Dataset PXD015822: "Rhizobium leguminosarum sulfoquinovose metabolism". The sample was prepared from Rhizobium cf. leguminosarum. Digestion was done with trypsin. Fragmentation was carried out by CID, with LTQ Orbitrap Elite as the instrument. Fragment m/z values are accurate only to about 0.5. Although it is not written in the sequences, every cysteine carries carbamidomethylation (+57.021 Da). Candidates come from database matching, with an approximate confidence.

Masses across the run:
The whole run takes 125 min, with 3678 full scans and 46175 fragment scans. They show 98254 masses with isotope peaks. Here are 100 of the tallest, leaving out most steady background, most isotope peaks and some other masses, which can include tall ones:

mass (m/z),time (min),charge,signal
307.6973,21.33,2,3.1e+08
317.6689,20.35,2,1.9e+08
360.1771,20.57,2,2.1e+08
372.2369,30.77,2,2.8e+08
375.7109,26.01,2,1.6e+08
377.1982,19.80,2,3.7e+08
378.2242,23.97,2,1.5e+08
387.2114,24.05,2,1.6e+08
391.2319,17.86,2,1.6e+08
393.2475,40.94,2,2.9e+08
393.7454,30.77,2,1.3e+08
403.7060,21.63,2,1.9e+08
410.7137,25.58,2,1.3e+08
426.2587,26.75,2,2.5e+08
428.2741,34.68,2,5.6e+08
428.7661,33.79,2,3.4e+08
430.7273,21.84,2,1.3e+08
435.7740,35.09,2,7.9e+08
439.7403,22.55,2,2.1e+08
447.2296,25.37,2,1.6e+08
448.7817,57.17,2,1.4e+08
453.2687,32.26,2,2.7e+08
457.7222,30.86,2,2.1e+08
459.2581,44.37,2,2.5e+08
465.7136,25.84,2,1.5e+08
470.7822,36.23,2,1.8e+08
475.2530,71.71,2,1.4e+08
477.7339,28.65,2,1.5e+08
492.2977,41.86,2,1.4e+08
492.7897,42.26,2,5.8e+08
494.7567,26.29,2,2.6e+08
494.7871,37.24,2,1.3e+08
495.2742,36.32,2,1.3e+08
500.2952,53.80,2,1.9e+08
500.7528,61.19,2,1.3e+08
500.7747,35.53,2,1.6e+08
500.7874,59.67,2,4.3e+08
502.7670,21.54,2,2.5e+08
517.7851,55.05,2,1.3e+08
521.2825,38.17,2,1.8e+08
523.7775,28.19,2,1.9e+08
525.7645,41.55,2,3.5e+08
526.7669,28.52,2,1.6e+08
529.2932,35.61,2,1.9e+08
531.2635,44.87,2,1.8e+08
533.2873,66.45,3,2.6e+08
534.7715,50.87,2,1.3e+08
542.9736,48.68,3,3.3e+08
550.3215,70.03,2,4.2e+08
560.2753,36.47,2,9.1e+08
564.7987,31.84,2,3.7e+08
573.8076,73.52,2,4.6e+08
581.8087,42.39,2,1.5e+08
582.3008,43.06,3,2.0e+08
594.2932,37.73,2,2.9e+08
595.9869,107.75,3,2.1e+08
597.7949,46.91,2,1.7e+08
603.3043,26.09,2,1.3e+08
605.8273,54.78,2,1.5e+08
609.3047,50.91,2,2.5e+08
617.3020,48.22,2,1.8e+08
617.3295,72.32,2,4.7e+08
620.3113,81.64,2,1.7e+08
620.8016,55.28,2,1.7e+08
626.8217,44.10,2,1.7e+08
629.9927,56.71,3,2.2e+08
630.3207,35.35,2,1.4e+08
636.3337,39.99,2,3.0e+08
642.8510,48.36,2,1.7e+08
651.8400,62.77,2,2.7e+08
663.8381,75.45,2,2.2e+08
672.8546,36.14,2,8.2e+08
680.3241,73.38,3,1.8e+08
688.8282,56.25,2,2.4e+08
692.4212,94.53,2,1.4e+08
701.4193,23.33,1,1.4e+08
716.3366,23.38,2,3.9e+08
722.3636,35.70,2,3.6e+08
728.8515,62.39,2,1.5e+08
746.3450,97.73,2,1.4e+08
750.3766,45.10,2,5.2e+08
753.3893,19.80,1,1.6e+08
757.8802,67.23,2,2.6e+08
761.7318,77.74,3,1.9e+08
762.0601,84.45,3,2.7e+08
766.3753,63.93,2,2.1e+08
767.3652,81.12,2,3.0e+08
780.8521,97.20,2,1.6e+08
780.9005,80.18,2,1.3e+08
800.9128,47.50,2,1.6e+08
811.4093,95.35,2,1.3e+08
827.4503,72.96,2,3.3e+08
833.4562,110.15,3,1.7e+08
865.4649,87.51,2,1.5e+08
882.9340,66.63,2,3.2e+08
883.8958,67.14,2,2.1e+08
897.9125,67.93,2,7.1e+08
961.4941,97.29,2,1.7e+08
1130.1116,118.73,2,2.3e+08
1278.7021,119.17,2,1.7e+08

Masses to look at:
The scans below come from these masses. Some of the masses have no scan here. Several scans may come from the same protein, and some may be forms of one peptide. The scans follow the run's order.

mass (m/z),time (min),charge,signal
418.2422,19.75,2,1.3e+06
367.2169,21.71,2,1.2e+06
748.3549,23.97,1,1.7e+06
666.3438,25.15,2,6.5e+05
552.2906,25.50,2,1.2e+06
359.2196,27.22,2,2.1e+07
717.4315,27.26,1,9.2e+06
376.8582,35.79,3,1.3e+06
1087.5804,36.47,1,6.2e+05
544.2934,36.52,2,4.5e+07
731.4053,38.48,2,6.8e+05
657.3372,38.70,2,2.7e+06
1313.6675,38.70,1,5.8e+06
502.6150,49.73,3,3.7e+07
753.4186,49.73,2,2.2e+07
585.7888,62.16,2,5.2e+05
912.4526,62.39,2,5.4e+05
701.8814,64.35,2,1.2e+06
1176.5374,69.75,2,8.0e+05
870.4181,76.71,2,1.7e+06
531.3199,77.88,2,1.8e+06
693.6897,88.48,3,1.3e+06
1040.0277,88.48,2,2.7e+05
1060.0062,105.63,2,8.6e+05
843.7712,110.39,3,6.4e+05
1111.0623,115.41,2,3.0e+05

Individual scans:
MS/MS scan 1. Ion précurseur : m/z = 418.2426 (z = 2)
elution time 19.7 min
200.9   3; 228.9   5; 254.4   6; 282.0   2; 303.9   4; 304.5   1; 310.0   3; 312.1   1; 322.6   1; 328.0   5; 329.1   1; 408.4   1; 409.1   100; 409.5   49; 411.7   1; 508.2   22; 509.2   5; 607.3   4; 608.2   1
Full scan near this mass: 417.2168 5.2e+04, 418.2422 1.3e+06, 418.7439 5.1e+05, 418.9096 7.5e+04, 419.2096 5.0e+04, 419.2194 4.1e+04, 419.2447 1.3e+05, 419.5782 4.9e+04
Interpretation: EVVPVHR [95%]
Ion assignments: [(200.9, "a2"), (228.9, "b2"), (310.0, "b3-H2O"), (312.1, "y2"), (328.0, "b3"), (409.1, "precursor-H2O^2+"), (508.2, "y4"), (509.2, "y4 isotope"), (607.3, "y5"), (608.2, "y5 isotope")]

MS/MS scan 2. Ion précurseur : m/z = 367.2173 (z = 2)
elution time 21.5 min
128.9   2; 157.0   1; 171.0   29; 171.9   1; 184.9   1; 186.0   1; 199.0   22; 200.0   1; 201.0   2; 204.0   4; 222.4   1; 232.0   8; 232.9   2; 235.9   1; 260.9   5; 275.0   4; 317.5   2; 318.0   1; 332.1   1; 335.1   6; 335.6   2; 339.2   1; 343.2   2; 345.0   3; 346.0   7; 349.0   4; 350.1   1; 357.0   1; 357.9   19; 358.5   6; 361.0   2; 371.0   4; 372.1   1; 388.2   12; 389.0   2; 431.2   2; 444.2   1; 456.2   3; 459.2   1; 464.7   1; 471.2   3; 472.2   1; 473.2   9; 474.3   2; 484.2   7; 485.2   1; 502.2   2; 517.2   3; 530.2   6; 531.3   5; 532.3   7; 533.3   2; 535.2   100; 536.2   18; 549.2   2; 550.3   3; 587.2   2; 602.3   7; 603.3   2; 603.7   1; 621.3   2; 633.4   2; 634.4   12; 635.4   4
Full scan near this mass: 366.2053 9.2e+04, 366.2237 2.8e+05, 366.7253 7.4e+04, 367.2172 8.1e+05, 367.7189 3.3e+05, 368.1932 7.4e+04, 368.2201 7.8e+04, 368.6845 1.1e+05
Interpretation: VVM(+15.99)LAGK [99%]
Ion assignments: [(171.0, "a2"), (199.0, "b2"), (204.0, "y2"), (275.0, "y3"), (317.5, "y6^2+"), (346.0, "b3"), (357.9, "precursor-H2O^2+"), (388.2, "y4"), (517.2, "y5-H2O"), (530.2, "b5"), (535.2, "y5"), (536.2, "y5 isotope"), (634.4, "y6"), (635.4, "y6 isotope")]

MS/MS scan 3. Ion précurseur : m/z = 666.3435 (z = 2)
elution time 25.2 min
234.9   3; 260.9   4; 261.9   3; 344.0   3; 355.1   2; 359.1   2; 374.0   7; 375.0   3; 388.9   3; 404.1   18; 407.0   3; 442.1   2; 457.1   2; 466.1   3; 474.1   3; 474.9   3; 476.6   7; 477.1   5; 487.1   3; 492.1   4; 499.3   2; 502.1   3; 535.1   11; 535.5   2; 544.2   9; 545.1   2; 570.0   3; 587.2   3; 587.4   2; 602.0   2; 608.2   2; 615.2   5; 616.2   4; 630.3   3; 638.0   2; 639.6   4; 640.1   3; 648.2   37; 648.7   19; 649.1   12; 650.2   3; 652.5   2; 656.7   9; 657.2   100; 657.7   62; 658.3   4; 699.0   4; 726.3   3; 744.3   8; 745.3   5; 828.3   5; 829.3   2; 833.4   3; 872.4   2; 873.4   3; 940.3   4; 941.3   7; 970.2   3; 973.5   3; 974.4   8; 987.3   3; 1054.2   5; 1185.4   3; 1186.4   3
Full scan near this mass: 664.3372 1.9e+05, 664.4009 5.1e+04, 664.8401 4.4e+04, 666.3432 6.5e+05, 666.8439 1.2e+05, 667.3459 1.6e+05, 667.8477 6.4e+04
Interpretation: QTQ(+0.98)TQEAGIINK [50%] or QTQTQ(+0.98)EAGIINK [25%] or Q(+0.98)TQTQEAGIINK [20%]
These differ only in where the modification sits.
Ion assignments (first sequence): [(260.9, "y2"), (359.1, "b3"), (442.1, "b4-H2O"), (544.2, "y5"), (545.1, "y5 isotope"), (570.0, "b5-H2O"), (615.2, "y6"), (657.2, "precursor-H2O^2+"), (726.3, "y7-H2O"), (744.3, "y7"), (828.3, "b8-NH3"), (829.3, "b8-NH3 isotope"), (872.4, "y8"), (940.3, "b9-H2O"), (941.3, "b9-NH3"), (973.5, "y9"), (1185.4, "b11")]

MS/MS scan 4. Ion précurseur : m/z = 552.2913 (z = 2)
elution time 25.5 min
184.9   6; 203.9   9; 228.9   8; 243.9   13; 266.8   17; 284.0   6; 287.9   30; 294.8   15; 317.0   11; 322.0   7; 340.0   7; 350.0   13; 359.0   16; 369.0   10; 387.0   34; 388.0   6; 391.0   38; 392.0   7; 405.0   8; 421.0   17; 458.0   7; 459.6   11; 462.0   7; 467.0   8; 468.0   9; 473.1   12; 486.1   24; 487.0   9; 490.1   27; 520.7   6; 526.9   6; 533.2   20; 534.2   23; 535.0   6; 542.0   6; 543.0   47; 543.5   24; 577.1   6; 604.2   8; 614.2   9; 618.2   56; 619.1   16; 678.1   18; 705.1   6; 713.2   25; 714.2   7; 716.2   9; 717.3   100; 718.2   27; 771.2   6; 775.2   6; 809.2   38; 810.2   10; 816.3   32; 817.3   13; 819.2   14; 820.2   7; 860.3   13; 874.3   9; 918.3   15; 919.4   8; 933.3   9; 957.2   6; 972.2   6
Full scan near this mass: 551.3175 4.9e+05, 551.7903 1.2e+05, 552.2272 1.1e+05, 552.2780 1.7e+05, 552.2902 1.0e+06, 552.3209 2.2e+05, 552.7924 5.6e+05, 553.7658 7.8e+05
Interpretation: TGEVVQVM(+15.99)PK [99%]
Ion assignments: [(243.9, "y2"), (287.9, "b3"), (359.0, "a4"), (369.0, "b4-H2O"), (387.0, "b4"), (388.0, "b4 isotope"), (391.0, "y3"), (392.0, "y3 isotope"), (458.0, "a5"), (473.1, "y4-NH3 or y8^2+"), (486.1, "b5"), (487.0, "b5 isotope"), (490.1, "y4"), (543.0, "precursor-H2O^2+"), (614.2, "b6"), (618.2, "y5"), (619.1, "y5 isotope"), (713.2, "b7"), (714.2, "b7 isotope"), (717.3, "y6"), (718.2, "y6 isotope"), (816.3, "y7"), (817.3, "y7 isotope"), (860.3, "b8"), (957.2, "b9")]

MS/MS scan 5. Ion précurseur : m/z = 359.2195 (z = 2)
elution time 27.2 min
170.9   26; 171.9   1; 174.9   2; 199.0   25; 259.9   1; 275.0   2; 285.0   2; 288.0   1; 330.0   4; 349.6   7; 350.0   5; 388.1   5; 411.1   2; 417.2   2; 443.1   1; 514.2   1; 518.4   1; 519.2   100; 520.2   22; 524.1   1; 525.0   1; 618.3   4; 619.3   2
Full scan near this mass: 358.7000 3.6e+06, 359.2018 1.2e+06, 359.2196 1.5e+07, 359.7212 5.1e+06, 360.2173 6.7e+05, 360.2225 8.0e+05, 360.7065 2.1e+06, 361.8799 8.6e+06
Relative to scan 2, the neutral mass is about 16.00 Da lighter. Recurring here: scan 2's b2 and y4. Moved by the same mass: scan 2's b3 to 330.0, b5 to 514.2, y5 to 519.2, y6 to 618.3.
Interpretation: VVMLAGK [99%]
Ion assignments: [(170.9, "a2"), (199.0, "b2"), (330.0, "b3"), (350.0, "precursor-H2O^2+"), (388.1, "y4"), (443.1, "b4"), (514.2, "b5"), (519.2, "y5"), (520.2, "y5 isotope"), (618.3, "y6"), (619.3, "y6 isotope")]

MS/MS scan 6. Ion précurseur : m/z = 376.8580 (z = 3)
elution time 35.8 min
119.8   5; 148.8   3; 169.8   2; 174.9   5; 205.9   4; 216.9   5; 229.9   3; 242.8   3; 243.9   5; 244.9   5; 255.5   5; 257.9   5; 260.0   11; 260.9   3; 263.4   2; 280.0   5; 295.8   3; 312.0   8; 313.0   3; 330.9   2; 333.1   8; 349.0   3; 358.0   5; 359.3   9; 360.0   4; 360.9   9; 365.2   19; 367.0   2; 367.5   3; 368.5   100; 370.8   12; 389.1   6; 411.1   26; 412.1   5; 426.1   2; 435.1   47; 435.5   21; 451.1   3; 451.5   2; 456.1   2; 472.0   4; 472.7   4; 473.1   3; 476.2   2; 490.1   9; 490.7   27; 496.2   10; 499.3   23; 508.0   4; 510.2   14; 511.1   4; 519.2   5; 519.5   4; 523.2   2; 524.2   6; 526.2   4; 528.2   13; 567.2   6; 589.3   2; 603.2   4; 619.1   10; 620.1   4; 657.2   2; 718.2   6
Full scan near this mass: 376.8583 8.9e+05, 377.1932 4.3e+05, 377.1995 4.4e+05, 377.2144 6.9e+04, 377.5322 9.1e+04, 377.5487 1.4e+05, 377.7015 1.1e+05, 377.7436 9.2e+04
Interpretation: MQDPFVVHR [99%]
Ion assignments: [(260.0, "b2"), (312.0, "y2"), (358.0, "b3-NH3"), (370.8, "precursor-H2O^3+"), (411.1, "y3"), (412.1, "y3 isotope"), (435.1, "y7^2+"), (472.0, "b4"), (490.1, "y8-H2O^2+"), (499.3, "y8^2+"), (510.2, "y4"), (511.1, "y4 isotope"), (619.1, "b5"), (620.1, "b5 isotope"), (657.2, "y5"), (718.2, "b6")]

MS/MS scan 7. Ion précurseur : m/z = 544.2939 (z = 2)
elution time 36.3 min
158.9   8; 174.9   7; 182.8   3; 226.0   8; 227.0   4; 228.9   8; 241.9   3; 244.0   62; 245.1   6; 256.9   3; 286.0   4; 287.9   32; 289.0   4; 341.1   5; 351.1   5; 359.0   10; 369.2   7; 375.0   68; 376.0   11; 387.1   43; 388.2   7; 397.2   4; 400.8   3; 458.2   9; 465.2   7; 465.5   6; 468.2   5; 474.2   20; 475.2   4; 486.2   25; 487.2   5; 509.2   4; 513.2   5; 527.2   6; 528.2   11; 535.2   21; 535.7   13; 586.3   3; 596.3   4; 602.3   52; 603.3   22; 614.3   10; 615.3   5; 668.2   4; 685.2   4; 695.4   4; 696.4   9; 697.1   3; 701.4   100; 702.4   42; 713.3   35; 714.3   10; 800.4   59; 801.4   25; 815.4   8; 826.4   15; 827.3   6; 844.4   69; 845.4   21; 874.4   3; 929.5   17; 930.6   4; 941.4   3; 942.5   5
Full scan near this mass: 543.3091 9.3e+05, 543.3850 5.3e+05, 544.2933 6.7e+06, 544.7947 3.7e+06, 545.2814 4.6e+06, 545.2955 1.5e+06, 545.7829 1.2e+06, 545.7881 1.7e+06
Relative to scan 4, the neutral mass is about 15.99 Da lighter. The peaks in common include scan 4's b3, b4, b5, b6, b7 and y2. Shifted by that mass: scan 4's b8 to 844.4, b9 to 941.4, y3 to 375.0, y4 to 474.2, y5 to 602.3.
Interpretation: TGEVVQVMPK [99%]
Ion assignments: [(158.9, "b2"), (226.0, "y2-H2O"), (244.0, "y2"), (287.9, "b3"), (351.1, "y6^2+"), (359.0, "a4"), (369.2, "b4-H2O"), (375.0, "y3"), (376.0, "y3 isotope"), (387.1, "b4"), (388.2, "b4 isotope"), (400.8, "y7^2+"), (458.2, "a5"), (465.2, "y8^2+"), (468.2, "b5-H2O"), (474.2, "y4"), (475.2, "y4 isotope"), (486.2, "b5"), (487.2, "b5 isotope"), (535.2, "precursor-H2O^2+"), (586.3, "a6"), (596.3, "b6-H2O"), (602.3, "y5"), (603.3, "y5 isotope"), (614.3, "b6"), (615.3, "b6 isotope"), (696.4, "b7-NH3"), (701.4, "y6"), (702.4, "y6 isotope"), (713.3, "b7"), (714.3, "b7 isotope"), (800.4, "y7"), (801.4, "y7 isotope"), (826.4, "b8-H2O"), (844.4, "b8"), (845.4, "b8 isotope"), (929.5, "y8"), (930.6, "y8 isotope"), (941.4, "b9")]

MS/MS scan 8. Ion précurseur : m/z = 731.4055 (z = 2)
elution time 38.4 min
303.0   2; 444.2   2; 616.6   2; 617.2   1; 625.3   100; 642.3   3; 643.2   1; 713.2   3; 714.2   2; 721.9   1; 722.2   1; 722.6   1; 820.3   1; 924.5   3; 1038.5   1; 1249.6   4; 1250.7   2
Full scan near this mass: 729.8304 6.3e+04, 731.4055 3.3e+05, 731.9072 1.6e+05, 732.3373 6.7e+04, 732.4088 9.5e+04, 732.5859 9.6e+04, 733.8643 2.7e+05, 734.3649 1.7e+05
Interpretation: LVPNNPANPTPLSK [90%]
Ion assignments: [(444.2, "y4"), (625.3, "y12^2+"), (642.3, "y6"), (643.2, "y6 isotope"), (820.3, "b8"), (924.5, "y9"), (1249.6, "y12"), (1250.7, "y12 isotope")]

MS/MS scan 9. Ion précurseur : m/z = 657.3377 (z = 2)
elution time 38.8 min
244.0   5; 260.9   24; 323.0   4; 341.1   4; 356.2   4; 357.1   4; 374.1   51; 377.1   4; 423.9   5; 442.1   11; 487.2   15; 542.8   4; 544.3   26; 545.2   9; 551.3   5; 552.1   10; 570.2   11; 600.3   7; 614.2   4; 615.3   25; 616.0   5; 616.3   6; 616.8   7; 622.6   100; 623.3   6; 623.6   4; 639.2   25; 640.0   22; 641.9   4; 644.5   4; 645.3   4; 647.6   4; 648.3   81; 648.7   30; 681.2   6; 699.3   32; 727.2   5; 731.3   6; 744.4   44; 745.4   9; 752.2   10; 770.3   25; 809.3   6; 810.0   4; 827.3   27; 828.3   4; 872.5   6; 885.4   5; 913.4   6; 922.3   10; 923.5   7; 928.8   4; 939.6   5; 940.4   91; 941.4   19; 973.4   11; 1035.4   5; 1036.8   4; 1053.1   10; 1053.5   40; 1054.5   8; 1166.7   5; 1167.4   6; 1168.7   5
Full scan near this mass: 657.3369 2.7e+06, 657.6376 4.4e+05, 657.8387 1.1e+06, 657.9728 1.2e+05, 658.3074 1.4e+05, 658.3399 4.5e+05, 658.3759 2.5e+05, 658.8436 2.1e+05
Interpretation: (-17.03)-QTQTQEAGIINK [99%]
Ion assignments: [(244.0, "y2-NH3"), (323.0, "b3-H2O"), (341.1, "b3"), (356.2, "y3-H2O"), (374.1, "y3"), (442.1, "b4"), (487.2, "y4 or y9^2+"), (544.3, "y5"), (545.2, "y5 isotope"), (551.3, "y10^2+"), (552.1, "b5-H2O"), (570.2, "b5"), (615.3, "y6"), (648.3, "precursor-H2O^2+"), (681.2, "b6-H2O"), (699.3, "b6"), (744.4, "y7"), (745.4, "y7 isotope"), (752.2, "b7-H2O"), (770.3, "b7"), (809.3, "b8-H2O"), (827.3, "b8"), (828.3, "b8 isotope"), (872.5, "y8"), (922.3, "b9-H2O"), (940.4, "b9"), (941.4, "b9 isotope"), (973.4, "y9"), (1035.4, "b10-H2O"), (1053.5, "b10"), (1054.5, "b10 isotope"), (1167.4, "b11")]

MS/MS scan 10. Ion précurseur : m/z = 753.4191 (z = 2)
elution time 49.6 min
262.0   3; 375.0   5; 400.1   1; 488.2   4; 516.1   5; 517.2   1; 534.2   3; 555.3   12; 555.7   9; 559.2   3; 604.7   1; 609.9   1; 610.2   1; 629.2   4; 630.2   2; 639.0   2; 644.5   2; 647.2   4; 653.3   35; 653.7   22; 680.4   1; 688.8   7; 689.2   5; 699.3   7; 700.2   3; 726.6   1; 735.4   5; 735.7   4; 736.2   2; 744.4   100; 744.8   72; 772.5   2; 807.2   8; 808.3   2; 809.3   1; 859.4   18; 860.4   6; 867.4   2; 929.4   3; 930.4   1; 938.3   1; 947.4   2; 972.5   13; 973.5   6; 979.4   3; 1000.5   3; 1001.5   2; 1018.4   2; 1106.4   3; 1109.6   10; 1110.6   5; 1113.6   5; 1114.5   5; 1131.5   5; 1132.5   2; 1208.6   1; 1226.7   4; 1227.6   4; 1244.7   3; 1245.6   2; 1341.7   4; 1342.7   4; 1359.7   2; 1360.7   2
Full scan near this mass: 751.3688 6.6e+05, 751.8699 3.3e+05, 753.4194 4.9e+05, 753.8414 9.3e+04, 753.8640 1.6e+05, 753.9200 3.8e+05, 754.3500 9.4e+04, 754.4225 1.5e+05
Interpretation: EAPVHLSNVAIIDK [99%]
Ion assignments: [(262.0, "y2"), (375.0, "y3"), (488.2, "y4"), (516.1, "b5-H2O"), (517.2, "b5-H2O isotope"), (534.2, "b5"), (555.3, "y10^2+"), (559.2, "y5"), (629.2, "b6-H2O"), (630.2, "b6-H2O isotope"), (647.2, "b6"), (653.3, "y12^2+"), (688.8, "y13^2+"), (744.4, "precursor-H2O^2+"), (772.5, "y7"), (859.4, "y8"), (860.4, "y8 isotope"), (929.4, "b9-H2O"), (947.4, "b9"), (972.5, "y9"), (973.5, "y9 isotope"), (1000.5, "b10-H2O"), (1018.4, "b10"), (1109.6, "y10"), (1110.6, "y10 isotope"), (1113.6, "b11-H2O"), (1131.5, "b11"), (1132.5, "b11 isotope"), (1226.7, "b12-H2O"), (1244.7, "b12"), (1245.6, "b12 isotope"), (1341.7, "b13-H2O")]

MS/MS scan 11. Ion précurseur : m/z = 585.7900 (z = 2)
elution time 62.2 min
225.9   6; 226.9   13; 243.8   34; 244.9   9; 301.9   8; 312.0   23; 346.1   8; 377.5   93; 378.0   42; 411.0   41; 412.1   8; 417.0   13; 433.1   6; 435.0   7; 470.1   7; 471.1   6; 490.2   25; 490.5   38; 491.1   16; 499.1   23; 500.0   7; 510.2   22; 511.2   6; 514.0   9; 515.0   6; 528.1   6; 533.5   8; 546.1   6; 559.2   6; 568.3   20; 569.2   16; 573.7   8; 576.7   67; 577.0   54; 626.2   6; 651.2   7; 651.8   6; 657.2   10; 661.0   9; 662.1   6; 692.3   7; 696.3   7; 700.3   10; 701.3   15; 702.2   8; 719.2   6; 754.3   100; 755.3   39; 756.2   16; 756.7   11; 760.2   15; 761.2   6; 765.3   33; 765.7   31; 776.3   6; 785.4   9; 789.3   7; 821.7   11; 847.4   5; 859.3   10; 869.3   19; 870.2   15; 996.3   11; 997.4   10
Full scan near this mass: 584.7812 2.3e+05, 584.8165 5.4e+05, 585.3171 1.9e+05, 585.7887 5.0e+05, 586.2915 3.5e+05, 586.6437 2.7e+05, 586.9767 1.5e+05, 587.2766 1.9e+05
Compared with scan 6, the neutral mass is about 42.01 Da heavier. The peaks in common include scan 6's y2, y3, y4 and y5. Shifted by that mass: that scan's b2 to 301.9, b4 to 514.0, b5 to 661.0, b6 to 760.2.
Interpretation: (+42.01)-MQDPFVVHR [99%]
Ion assignments: [(301.9, "b2"), (312.0, "y2"), (377.5, "y6^2+"), (411.0, "y3"), (412.1, "y3 isotope"), (417.0, "b3"), (499.1, "y8^2+ or b8^2+"), (510.2, "y4"), (511.2, "y4 isotope"), (514.0, "b4"), (576.7, "precursor-H2O^2+"), (657.2, "y5"), (661.0, "b5"), (754.3, "y6"), (755.3, "y6 isotope"), (760.2, "b6"), (761.2, "b6 isotope"), (859.3, "b7"), (869.3, "y7"), (996.3, "b8"), (997.4, "y8")]

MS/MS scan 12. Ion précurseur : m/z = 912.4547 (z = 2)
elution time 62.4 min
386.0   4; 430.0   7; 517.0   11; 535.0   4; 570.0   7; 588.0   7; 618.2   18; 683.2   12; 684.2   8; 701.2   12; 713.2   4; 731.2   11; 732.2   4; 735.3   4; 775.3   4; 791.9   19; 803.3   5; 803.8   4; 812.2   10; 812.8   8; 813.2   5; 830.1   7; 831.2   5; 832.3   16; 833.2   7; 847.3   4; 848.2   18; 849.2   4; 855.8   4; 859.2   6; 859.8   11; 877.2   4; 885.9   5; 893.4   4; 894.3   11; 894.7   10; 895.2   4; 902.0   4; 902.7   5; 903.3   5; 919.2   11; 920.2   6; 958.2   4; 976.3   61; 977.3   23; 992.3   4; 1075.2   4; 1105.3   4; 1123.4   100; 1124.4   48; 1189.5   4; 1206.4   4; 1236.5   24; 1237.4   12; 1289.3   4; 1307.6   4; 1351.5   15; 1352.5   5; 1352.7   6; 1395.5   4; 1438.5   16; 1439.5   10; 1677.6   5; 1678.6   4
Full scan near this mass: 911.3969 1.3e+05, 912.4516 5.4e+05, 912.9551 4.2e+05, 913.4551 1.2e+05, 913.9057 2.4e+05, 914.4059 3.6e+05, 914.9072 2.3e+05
Interpretation: LSGQSDIFGSTLTSGPEK [99%]
Ion assignments: [(386.0, "b4"), (430.0, "y4"), (517.0, "y5"), (570.0, "b6-H2O"), (588.0, "b6"), (618.2, "y6"), (683.2, "b7-H2O"), (701.2, "b7"), (713.2, "y7-H2O"), (731.2, "y7"), (732.2, "y7 isotope"), (803.3, "y16-H2O^2+"), (812.2, "y16^2+"), (830.1, "b8-H2O"), (832.3, "y8"), (833.2, "y8 isotope"), (848.2, "b8"), (849.2, "b8 isotope"), (855.8, "y17^2+"), (903.3, "precursor-H2O^2+"), (919.2, "y9"), (920.2, "y9 isotope"), (958.2, "y10-H2O"), (976.3, "y10"), (977.3, "y10 isotope"), (992.3, "b10"), (1075.2, "b11-H2O"), (1105.3, "y11-H2O"), (1123.4, "y11"), (1124.4, "y11 isotope"), (1189.5, "b12-NH3"), (1206.4, "b12"), (1236.5, "y12"), (1237.4, "y12 isotope"), (1351.5, "y13"), (1352.5, "y13 isotope"), (1438.5, "y14"), (1439.5, "y14 isotope"), (1677.6, "b17"), (1678.6, "b17 isotope")]

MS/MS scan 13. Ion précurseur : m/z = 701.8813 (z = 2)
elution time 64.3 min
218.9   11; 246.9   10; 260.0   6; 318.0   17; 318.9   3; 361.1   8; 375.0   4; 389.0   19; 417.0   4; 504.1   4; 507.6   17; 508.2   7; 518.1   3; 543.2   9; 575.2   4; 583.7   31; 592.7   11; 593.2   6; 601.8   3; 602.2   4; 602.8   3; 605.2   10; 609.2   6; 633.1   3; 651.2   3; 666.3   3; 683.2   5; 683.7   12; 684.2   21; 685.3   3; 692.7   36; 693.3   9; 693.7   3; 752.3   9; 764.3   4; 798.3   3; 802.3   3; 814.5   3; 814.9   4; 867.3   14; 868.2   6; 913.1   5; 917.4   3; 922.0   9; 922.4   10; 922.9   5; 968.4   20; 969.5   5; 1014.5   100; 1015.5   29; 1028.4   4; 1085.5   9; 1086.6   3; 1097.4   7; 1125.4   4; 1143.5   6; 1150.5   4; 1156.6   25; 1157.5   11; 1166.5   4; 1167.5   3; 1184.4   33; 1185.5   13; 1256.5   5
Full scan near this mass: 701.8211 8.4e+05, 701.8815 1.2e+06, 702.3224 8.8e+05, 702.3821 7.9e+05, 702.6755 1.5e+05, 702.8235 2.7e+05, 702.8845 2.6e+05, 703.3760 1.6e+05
Interpretation: FVAAPDGTVVADLK [99%]
Ion assignments: [(218.9, "a2"), (246.9, "b2"), (260.0, "y2"), (318.0, "b3"), (361.1, "a4"), (375.0, "y3"), (389.0, "b4"), (507.6, "y10^2+"), (543.2, "y11^2+"), (692.7, "precursor-H2O^2+"), (802.3, "y8"), (917.4, "y9"), (1014.5, "y10"), (1015.5, "y10 isotope"), (1028.4, "b11"), (1085.5, "y11"), (1086.6, "y11 isotope"), (1125.4, "b12-H2O"), (1143.5, "b12"), (1156.6, "y12"), (1157.5, "y12 isotope"), (1256.5, "b13")]

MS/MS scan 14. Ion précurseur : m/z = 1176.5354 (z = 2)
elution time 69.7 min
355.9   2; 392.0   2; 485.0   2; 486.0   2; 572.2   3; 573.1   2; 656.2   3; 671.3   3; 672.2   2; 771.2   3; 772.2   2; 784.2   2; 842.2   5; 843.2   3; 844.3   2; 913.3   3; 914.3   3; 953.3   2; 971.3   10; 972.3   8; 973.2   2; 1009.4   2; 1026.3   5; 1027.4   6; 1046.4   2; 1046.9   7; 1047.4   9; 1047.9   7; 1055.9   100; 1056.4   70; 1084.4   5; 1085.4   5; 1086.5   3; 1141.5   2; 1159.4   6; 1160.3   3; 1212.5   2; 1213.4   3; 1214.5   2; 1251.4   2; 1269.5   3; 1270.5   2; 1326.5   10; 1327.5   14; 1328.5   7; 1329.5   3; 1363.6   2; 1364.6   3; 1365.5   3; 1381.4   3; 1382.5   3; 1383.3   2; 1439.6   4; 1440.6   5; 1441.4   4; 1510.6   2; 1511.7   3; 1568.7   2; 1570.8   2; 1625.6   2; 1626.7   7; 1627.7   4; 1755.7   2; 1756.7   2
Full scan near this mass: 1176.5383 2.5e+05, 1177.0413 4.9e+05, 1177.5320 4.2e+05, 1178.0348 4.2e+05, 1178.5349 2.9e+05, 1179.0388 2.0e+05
Interpretation: EIPEEEGEINQIEADTYASSK [99%]
Ion assignments: [(392.0, "y4"), (656.2, "y6"), (771.2, "y7"), (784.2, "b7"), (842.2, "y8"), (843.2, "y8 isotope"), (913.3, "b8"), (953.3, "y9-H2O"), (971.3, "y9"), (972.3, "y9 isotope"), (1026.3, "b9"), (1046.4, "y19-H2O^2+"), (1047.4, "y19-NH3^2+"), (1055.9, "y19^2+"), (1084.4, "y10"), (1212.5, "y11"), (1251.4, "b11-NH3"), (1326.5, "y12"), (1364.6, "b12-NH3"), (1381.4, "b12"), (1382.5, "b12 isotope"), (1439.6, "y13"), (1510.6, "b13"), (1625.6, "y15")]

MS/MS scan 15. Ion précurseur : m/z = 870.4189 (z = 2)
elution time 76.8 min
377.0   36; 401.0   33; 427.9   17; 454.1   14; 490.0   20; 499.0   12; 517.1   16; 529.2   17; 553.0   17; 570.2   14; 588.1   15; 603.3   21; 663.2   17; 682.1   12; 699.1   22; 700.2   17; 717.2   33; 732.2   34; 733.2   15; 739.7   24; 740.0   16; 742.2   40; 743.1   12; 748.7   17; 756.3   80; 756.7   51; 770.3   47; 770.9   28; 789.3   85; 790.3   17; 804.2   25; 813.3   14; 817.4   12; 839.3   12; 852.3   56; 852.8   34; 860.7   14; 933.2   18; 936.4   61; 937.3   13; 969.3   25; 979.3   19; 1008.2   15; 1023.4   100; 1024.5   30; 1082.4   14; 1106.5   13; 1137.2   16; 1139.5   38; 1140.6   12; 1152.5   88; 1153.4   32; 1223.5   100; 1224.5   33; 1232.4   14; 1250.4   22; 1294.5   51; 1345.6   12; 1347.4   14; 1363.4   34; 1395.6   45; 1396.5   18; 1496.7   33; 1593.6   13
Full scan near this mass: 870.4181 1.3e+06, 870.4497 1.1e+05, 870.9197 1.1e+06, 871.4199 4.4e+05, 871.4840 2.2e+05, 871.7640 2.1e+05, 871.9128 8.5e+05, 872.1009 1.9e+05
Interpretation: NETTAAESFGELLTEK [99%]
Ion assignments: [(377.0, "y3"), (499.0, "b5-H2O"), (517.1, "b5"), (570.2, "b6-H2O"), (588.1, "b6"), (603.3, "y5"), (699.1, "b7-H2O"), (717.2, "b7"), (732.2, "y6"), (733.2, "y6 isotope"), (748.7, "y14^2+"), (789.3, "y7"), (790.3, "y7 isotope"), (804.2, "b8"), (813.3, "y15^2+"), (933.2, "b9-H2O"), (936.4, "y8"), (937.3, "y8 isotope"), (1008.2, "b10"), (1023.4, "y9"), (1024.5, "y9 isotope"), (1152.5, "y10"), (1153.4, "y10 isotope"), (1223.5, "y11"), (1224.5, "y11 isotope"), (1232.4, "b12-H2O"), (1250.4, "b12"), (1294.5, "y12"), (1345.6, "b13-H2O"), (1363.4, "b13"), (1395.6, "y13"), (1396.5, "y13 isotope"), (1496.7, "y14"), (1593.6, "b15")]

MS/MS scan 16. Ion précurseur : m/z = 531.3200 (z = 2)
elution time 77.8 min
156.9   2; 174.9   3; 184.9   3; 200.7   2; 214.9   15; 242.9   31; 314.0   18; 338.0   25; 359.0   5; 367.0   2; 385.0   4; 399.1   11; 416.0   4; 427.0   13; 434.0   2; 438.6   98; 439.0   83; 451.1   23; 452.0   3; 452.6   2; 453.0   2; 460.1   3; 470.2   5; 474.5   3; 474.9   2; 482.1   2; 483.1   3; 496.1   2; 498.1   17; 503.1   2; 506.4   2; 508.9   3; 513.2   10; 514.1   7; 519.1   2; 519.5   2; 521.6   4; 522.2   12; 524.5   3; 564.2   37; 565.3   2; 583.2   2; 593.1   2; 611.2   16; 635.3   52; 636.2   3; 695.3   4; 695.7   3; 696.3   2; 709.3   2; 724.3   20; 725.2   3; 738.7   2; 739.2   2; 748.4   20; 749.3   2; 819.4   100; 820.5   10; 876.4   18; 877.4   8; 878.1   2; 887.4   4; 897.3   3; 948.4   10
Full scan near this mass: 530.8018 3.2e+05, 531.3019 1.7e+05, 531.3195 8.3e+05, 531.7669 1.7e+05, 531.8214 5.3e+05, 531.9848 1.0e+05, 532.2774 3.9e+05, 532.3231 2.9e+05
Interpretation: IEALALLYR [99%]
Ion assignments: [(174.9, "y1"), (214.9, "a2"), (242.9, "b2"), (314.0, "b3"), (338.0, "y2"), (399.1, "a4"), (427.0, "b4"), (451.1, "y3"), (452.0, "y3 isotope"), (470.2, "a5"), (498.1, "b5"), (522.2, "precursor-H2O^2+"), (564.2, "y4"), (565.3, "y4 isotope"), (611.2, "b6"), (635.3, "y5"), (636.2, "y5 isotope"), (724.3, "b7"), (725.2, "b7 isotope"), (748.4, "y6"), (749.3, "y6 isotope"), (819.4, "y7"), (820.5, "y7 isotope"), (887.4, "b8"), (948.4, "y8")]

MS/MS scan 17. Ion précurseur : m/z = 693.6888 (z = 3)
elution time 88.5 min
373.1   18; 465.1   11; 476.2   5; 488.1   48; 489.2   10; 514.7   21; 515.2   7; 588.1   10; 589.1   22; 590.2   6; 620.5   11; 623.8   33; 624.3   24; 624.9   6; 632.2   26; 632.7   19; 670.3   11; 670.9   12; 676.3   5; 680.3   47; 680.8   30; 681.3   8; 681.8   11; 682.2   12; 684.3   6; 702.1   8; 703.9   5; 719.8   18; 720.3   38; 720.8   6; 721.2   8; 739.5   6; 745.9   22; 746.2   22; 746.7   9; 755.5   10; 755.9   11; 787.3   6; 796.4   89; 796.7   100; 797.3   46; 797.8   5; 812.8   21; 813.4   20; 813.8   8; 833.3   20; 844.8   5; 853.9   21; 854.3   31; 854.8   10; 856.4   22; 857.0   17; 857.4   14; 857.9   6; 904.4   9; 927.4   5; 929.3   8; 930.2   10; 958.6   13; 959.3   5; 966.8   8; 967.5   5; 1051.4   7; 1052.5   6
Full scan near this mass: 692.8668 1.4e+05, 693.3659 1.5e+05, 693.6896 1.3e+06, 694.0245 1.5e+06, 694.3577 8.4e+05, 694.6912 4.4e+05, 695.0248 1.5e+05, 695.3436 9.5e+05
Interpretation: EAHIAAPPAAVFALMTDPEK [99%]
Ion assignments: [(373.1, "y3"), (465.1, "b10^2+"), (488.1, "y4"), (489.2, "y4 isotope"), (514.7, "b11^2+"), (588.1, "b12^2+"), (589.1, "y5"), (590.2, "y5 isotope"), (623.8, "b13^2+"), (680.3, "b14^2+"), (702.1, "y6-H2O"), (720.3, "y6"), (746.2, "b15^2+"), (787.3, "b8"), (796.7, "b16^2+"), (833.3, "y7"), (844.8, "b17-H2O^2+"), (854.3, "b17^2+"), (904.4, "y8"), (929.3, "b10"), (1051.4, "y9")]

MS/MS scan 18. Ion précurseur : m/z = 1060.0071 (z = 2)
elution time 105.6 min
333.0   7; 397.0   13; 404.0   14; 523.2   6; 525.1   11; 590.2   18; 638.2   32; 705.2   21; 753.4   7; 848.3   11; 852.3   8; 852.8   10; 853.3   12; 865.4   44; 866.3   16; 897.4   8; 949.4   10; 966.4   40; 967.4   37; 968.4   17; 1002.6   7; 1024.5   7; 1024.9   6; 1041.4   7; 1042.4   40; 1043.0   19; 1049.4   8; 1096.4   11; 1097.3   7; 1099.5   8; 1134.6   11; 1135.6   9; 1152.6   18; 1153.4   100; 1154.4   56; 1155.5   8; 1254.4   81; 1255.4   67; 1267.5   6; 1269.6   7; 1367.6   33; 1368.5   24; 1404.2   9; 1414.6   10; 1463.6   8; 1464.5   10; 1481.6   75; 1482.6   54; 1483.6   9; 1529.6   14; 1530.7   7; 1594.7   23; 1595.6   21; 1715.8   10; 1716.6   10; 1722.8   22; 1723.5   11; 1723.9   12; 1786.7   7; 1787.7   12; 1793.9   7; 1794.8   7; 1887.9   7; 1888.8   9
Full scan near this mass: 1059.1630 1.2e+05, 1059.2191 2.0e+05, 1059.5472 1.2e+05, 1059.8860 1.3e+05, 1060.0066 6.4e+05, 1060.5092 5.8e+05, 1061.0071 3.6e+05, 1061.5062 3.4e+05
Interpretation: DPLAQINLTGEDFDWATGR [99%]
Ion assignments: [(333.0, "y3"), (397.0, "b4"), (404.0, "y4"), (525.1, "b5"), (590.2, "y5"), (638.2, "b6"), (705.2, "y6"), (848.3, "b8-NH3"), (852.3, "y7"), (852.8, "y15-H2O^2+"), (865.4, "b8"), (866.3, "b8 isotope"), (897.4, "y16^2+"), (949.4, "b9-NH3"), (966.4, "b9"), (967.4, "y8"), (968.4, "y8 isotope"), (1002.6, "y18^2+"), (1096.4, "y9"), (1097.3, "y9 isotope"), (1134.6, "b11-H2O"), (1135.6, "b11-H2O isotope"), (1152.6, "b11"), (1153.4, "y10"), (1154.4, "y10 isotope"), (1254.4, "y11"), (1255.4, "y11 isotope"), (1267.5, "b12"), (1367.6, "y12"), (1368.5, "y12 isotope"), (1414.6, "b13"), (1463.6, "y13-H2O"), (1464.5, "y13-NH3"), (1481.6, "y13"), (1482.6, "y13 isotope"), (1529.6, "b14"), (1530.7, "b14 isotope"), (1594.7, "y14"), (1595.6, "y14 isotope"), (1715.8, "b15"), (1716.6, "b15 isotope"), (1722.8, "y15"), (1786.7, "b16"), (1793.9, "y16"), (1794.8, "y16 isotope"), (1887.9, "b17")]

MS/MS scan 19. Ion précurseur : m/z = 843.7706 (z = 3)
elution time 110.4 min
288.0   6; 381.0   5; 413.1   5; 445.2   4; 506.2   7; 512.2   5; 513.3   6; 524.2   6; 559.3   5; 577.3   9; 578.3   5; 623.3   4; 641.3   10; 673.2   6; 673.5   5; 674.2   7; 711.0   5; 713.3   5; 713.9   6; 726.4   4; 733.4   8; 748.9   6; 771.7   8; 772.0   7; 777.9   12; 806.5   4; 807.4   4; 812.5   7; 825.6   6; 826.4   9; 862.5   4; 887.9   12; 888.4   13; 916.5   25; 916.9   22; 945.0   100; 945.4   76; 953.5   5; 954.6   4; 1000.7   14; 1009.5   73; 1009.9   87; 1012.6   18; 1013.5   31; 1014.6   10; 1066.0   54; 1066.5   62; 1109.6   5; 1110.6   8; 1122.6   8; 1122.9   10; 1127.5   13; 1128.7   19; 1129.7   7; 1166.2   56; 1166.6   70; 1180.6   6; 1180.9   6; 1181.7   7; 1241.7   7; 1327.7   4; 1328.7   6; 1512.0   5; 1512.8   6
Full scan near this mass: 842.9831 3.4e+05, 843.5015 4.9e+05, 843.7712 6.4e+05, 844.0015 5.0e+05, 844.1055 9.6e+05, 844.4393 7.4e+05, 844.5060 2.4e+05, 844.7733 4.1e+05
Interpretation: VVSLLEGGYDLEGLAESAGMHILR [99%]
Ion assignments: [(288.0, "y2"), (512.2, "b5"), (623.3, "b6-H2O"), (641.3, "b6"), (673.5, "y19^3+"), (726.4, "y6"), (777.9, "y22^3+"), (806.5, "y15^2+"), (888.4, "y16^2+"), (916.5, "y17^2+"), (945.0, "y18^2+"), (1000.7, "y19-H2O^2+"), (1009.9, "y19^2+"), (1013.5, "y9"), (1014.6, "y9 isotope"), (1066.5, "y20^2+"), (1122.9, "y21^2+"), (1128.7, "b11-H2O"), (1129.7, "b11-H2O isotope"), (1166.6, "y22^2+"), (1180.6, "y11-NH3")]

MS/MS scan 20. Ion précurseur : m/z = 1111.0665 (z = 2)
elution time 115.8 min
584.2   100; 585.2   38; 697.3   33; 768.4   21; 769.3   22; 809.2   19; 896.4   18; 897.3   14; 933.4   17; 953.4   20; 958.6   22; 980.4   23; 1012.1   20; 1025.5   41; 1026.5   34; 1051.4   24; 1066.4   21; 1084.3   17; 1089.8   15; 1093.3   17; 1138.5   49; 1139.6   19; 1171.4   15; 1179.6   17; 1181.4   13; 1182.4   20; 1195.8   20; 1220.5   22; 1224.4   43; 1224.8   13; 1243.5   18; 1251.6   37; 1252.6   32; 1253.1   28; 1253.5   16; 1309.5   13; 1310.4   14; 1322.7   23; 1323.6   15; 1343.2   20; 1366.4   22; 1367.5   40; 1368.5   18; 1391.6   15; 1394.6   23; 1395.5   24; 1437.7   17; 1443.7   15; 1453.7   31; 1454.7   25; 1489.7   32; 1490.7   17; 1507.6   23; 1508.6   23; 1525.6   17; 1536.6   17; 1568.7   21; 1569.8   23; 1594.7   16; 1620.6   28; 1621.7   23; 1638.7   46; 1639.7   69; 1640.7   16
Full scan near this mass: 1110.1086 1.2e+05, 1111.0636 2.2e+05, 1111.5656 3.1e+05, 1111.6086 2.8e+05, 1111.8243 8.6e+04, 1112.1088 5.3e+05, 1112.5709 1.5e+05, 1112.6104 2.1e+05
Interpretation: SLQAALTGIGGAMAAVDDVFTGR [55%]
Ion assignments: [(584.2, "b6"), (585.2, "b6 isotope"), (809.2, "y7"), (1181.4, "y11"), (1224.8, "b14-H2O"), (1252.6, "y12"), (1309.5, "y13"), (1310.4, "y13 isotope"), (1394.6, "b16-H2O"), (1536.6, "y16")]

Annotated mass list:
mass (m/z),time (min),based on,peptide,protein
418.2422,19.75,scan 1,EVVPVHR,Transcriptional regulator (A0A179BQ41)
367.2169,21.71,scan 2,VVM(+15.99)LAGK,rplX
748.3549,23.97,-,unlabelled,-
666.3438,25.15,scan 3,QTQ(+0.98)TQEAGIINK (site uncertain),rplX
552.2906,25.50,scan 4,TGEVVQVM(+15.99)PK,rplX
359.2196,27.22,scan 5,VVMLAGK,rplX
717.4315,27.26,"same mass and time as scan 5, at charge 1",VVMLAGK,rplX
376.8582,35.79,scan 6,MQDPFVVHR,Transcriptional regulator (A0A179BQ41)
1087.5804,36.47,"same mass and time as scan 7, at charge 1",TGEVVQVMPK,rplX
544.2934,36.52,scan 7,TGEVVQVMPK,rplX
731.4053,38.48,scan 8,LVPNNPANPTPLSK,DNA polymerase III subunit alpha (A0A154ICQ1)
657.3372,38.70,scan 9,(-17.03)-QTQTQEAGIINK,rplX
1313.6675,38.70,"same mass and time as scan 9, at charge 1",(-17.03)-QTQTQEAGIINK,rplX
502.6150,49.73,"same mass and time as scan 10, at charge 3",EAPVHLSNVAIIDK,rplX
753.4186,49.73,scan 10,EAPVHLSNVAIIDK,rplX
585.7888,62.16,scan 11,(+42.01)-MQDPFVVHR,Transcriptional regulator (A0A179BQ41)
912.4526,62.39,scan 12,LSGQSDIFGSTLTSGPEK,DNA polymerase III subunit alpha (A0A154ICQ1)
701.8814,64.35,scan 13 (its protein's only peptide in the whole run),FVAAPDGTVVADLK,YlxR domain-containing protein (A0AAE2T087) (rests on one peptide)
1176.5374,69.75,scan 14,EIPEEEGEINQIEADTYASSK,Histone deacetylase family protein (A0A4Q8ZZV5)
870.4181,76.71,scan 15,NETTAAESFGELLTEK,Blue-light-activated histidine kinase (A0A7Y2R392)
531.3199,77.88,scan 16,IEALALLYR,Blue-light-activated histidine kinase (A0A7Y2R392)
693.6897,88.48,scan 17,EAHIAAPPAAVFALMTDPEK,Transcriptional regulator (A0A179BQ41)
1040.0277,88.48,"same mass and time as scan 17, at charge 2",EAHIAAPPAAVFALMTDPEK,Transcriptional regulator (A0A179BQ41)
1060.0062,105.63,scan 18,DPLAQINLTGEDFDWATGR,Histone deacetylase family protein (A0A4Q8ZZV5)
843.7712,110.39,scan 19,VVSLLEGGYDLEGLAESAGMHILR,Histone deacetylase family protein (A0A4Q8ZZV5)
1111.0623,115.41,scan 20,SLQAALTGIGGAMAAVDDVFTGR (uncertain),"Histone deacetylase family protein (A0A4Q8ZZV5), if the peptide is right"

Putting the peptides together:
- Scans 1, 6, 11 and 17: 3 peptides of Transcriptional regulator (A4U53_23285, A0A179BQ41, Rhizobium leguminosarum). These scans cover residues 1-29 and 64-70 of its 148 residues.
- Scans 2, 3, 4, 5, 7, 9 and 10: 4 peptides of Large ribosomal subunit protein uL24 (rplX, A0A1S9H2A3, Rhizobium laguerreae). These scans cover residues 10-16, 21-30 and 48-73 of its 102 residues.
- Scans 8 and 12: 2 peptides of DNA polymerase III subunit alpha (A4A59_27760, A0A154ICQ1, Rhizobium leguminosarum). These scans cover residues 489-502 and 932-949 of its 1165 residues.
- Scans 14, 18 and 19: 3 peptides of Histone deacetylase family protein (GR257_22040, A0A4Q8ZZV5, Rhizobium leguminosarum). These scans cover residues 70-90, 253-271 and 284-307 of its 311 residues. Scan 20 may belong here too.
- Scans 15 and 16: 2 peptides of Blue-light-activated histidine kinase (HLI17_08895, A0A7Y2R392, Rhizobium laguerreae). These scans cover residues 141-156 and 201-209 of its 358 residues.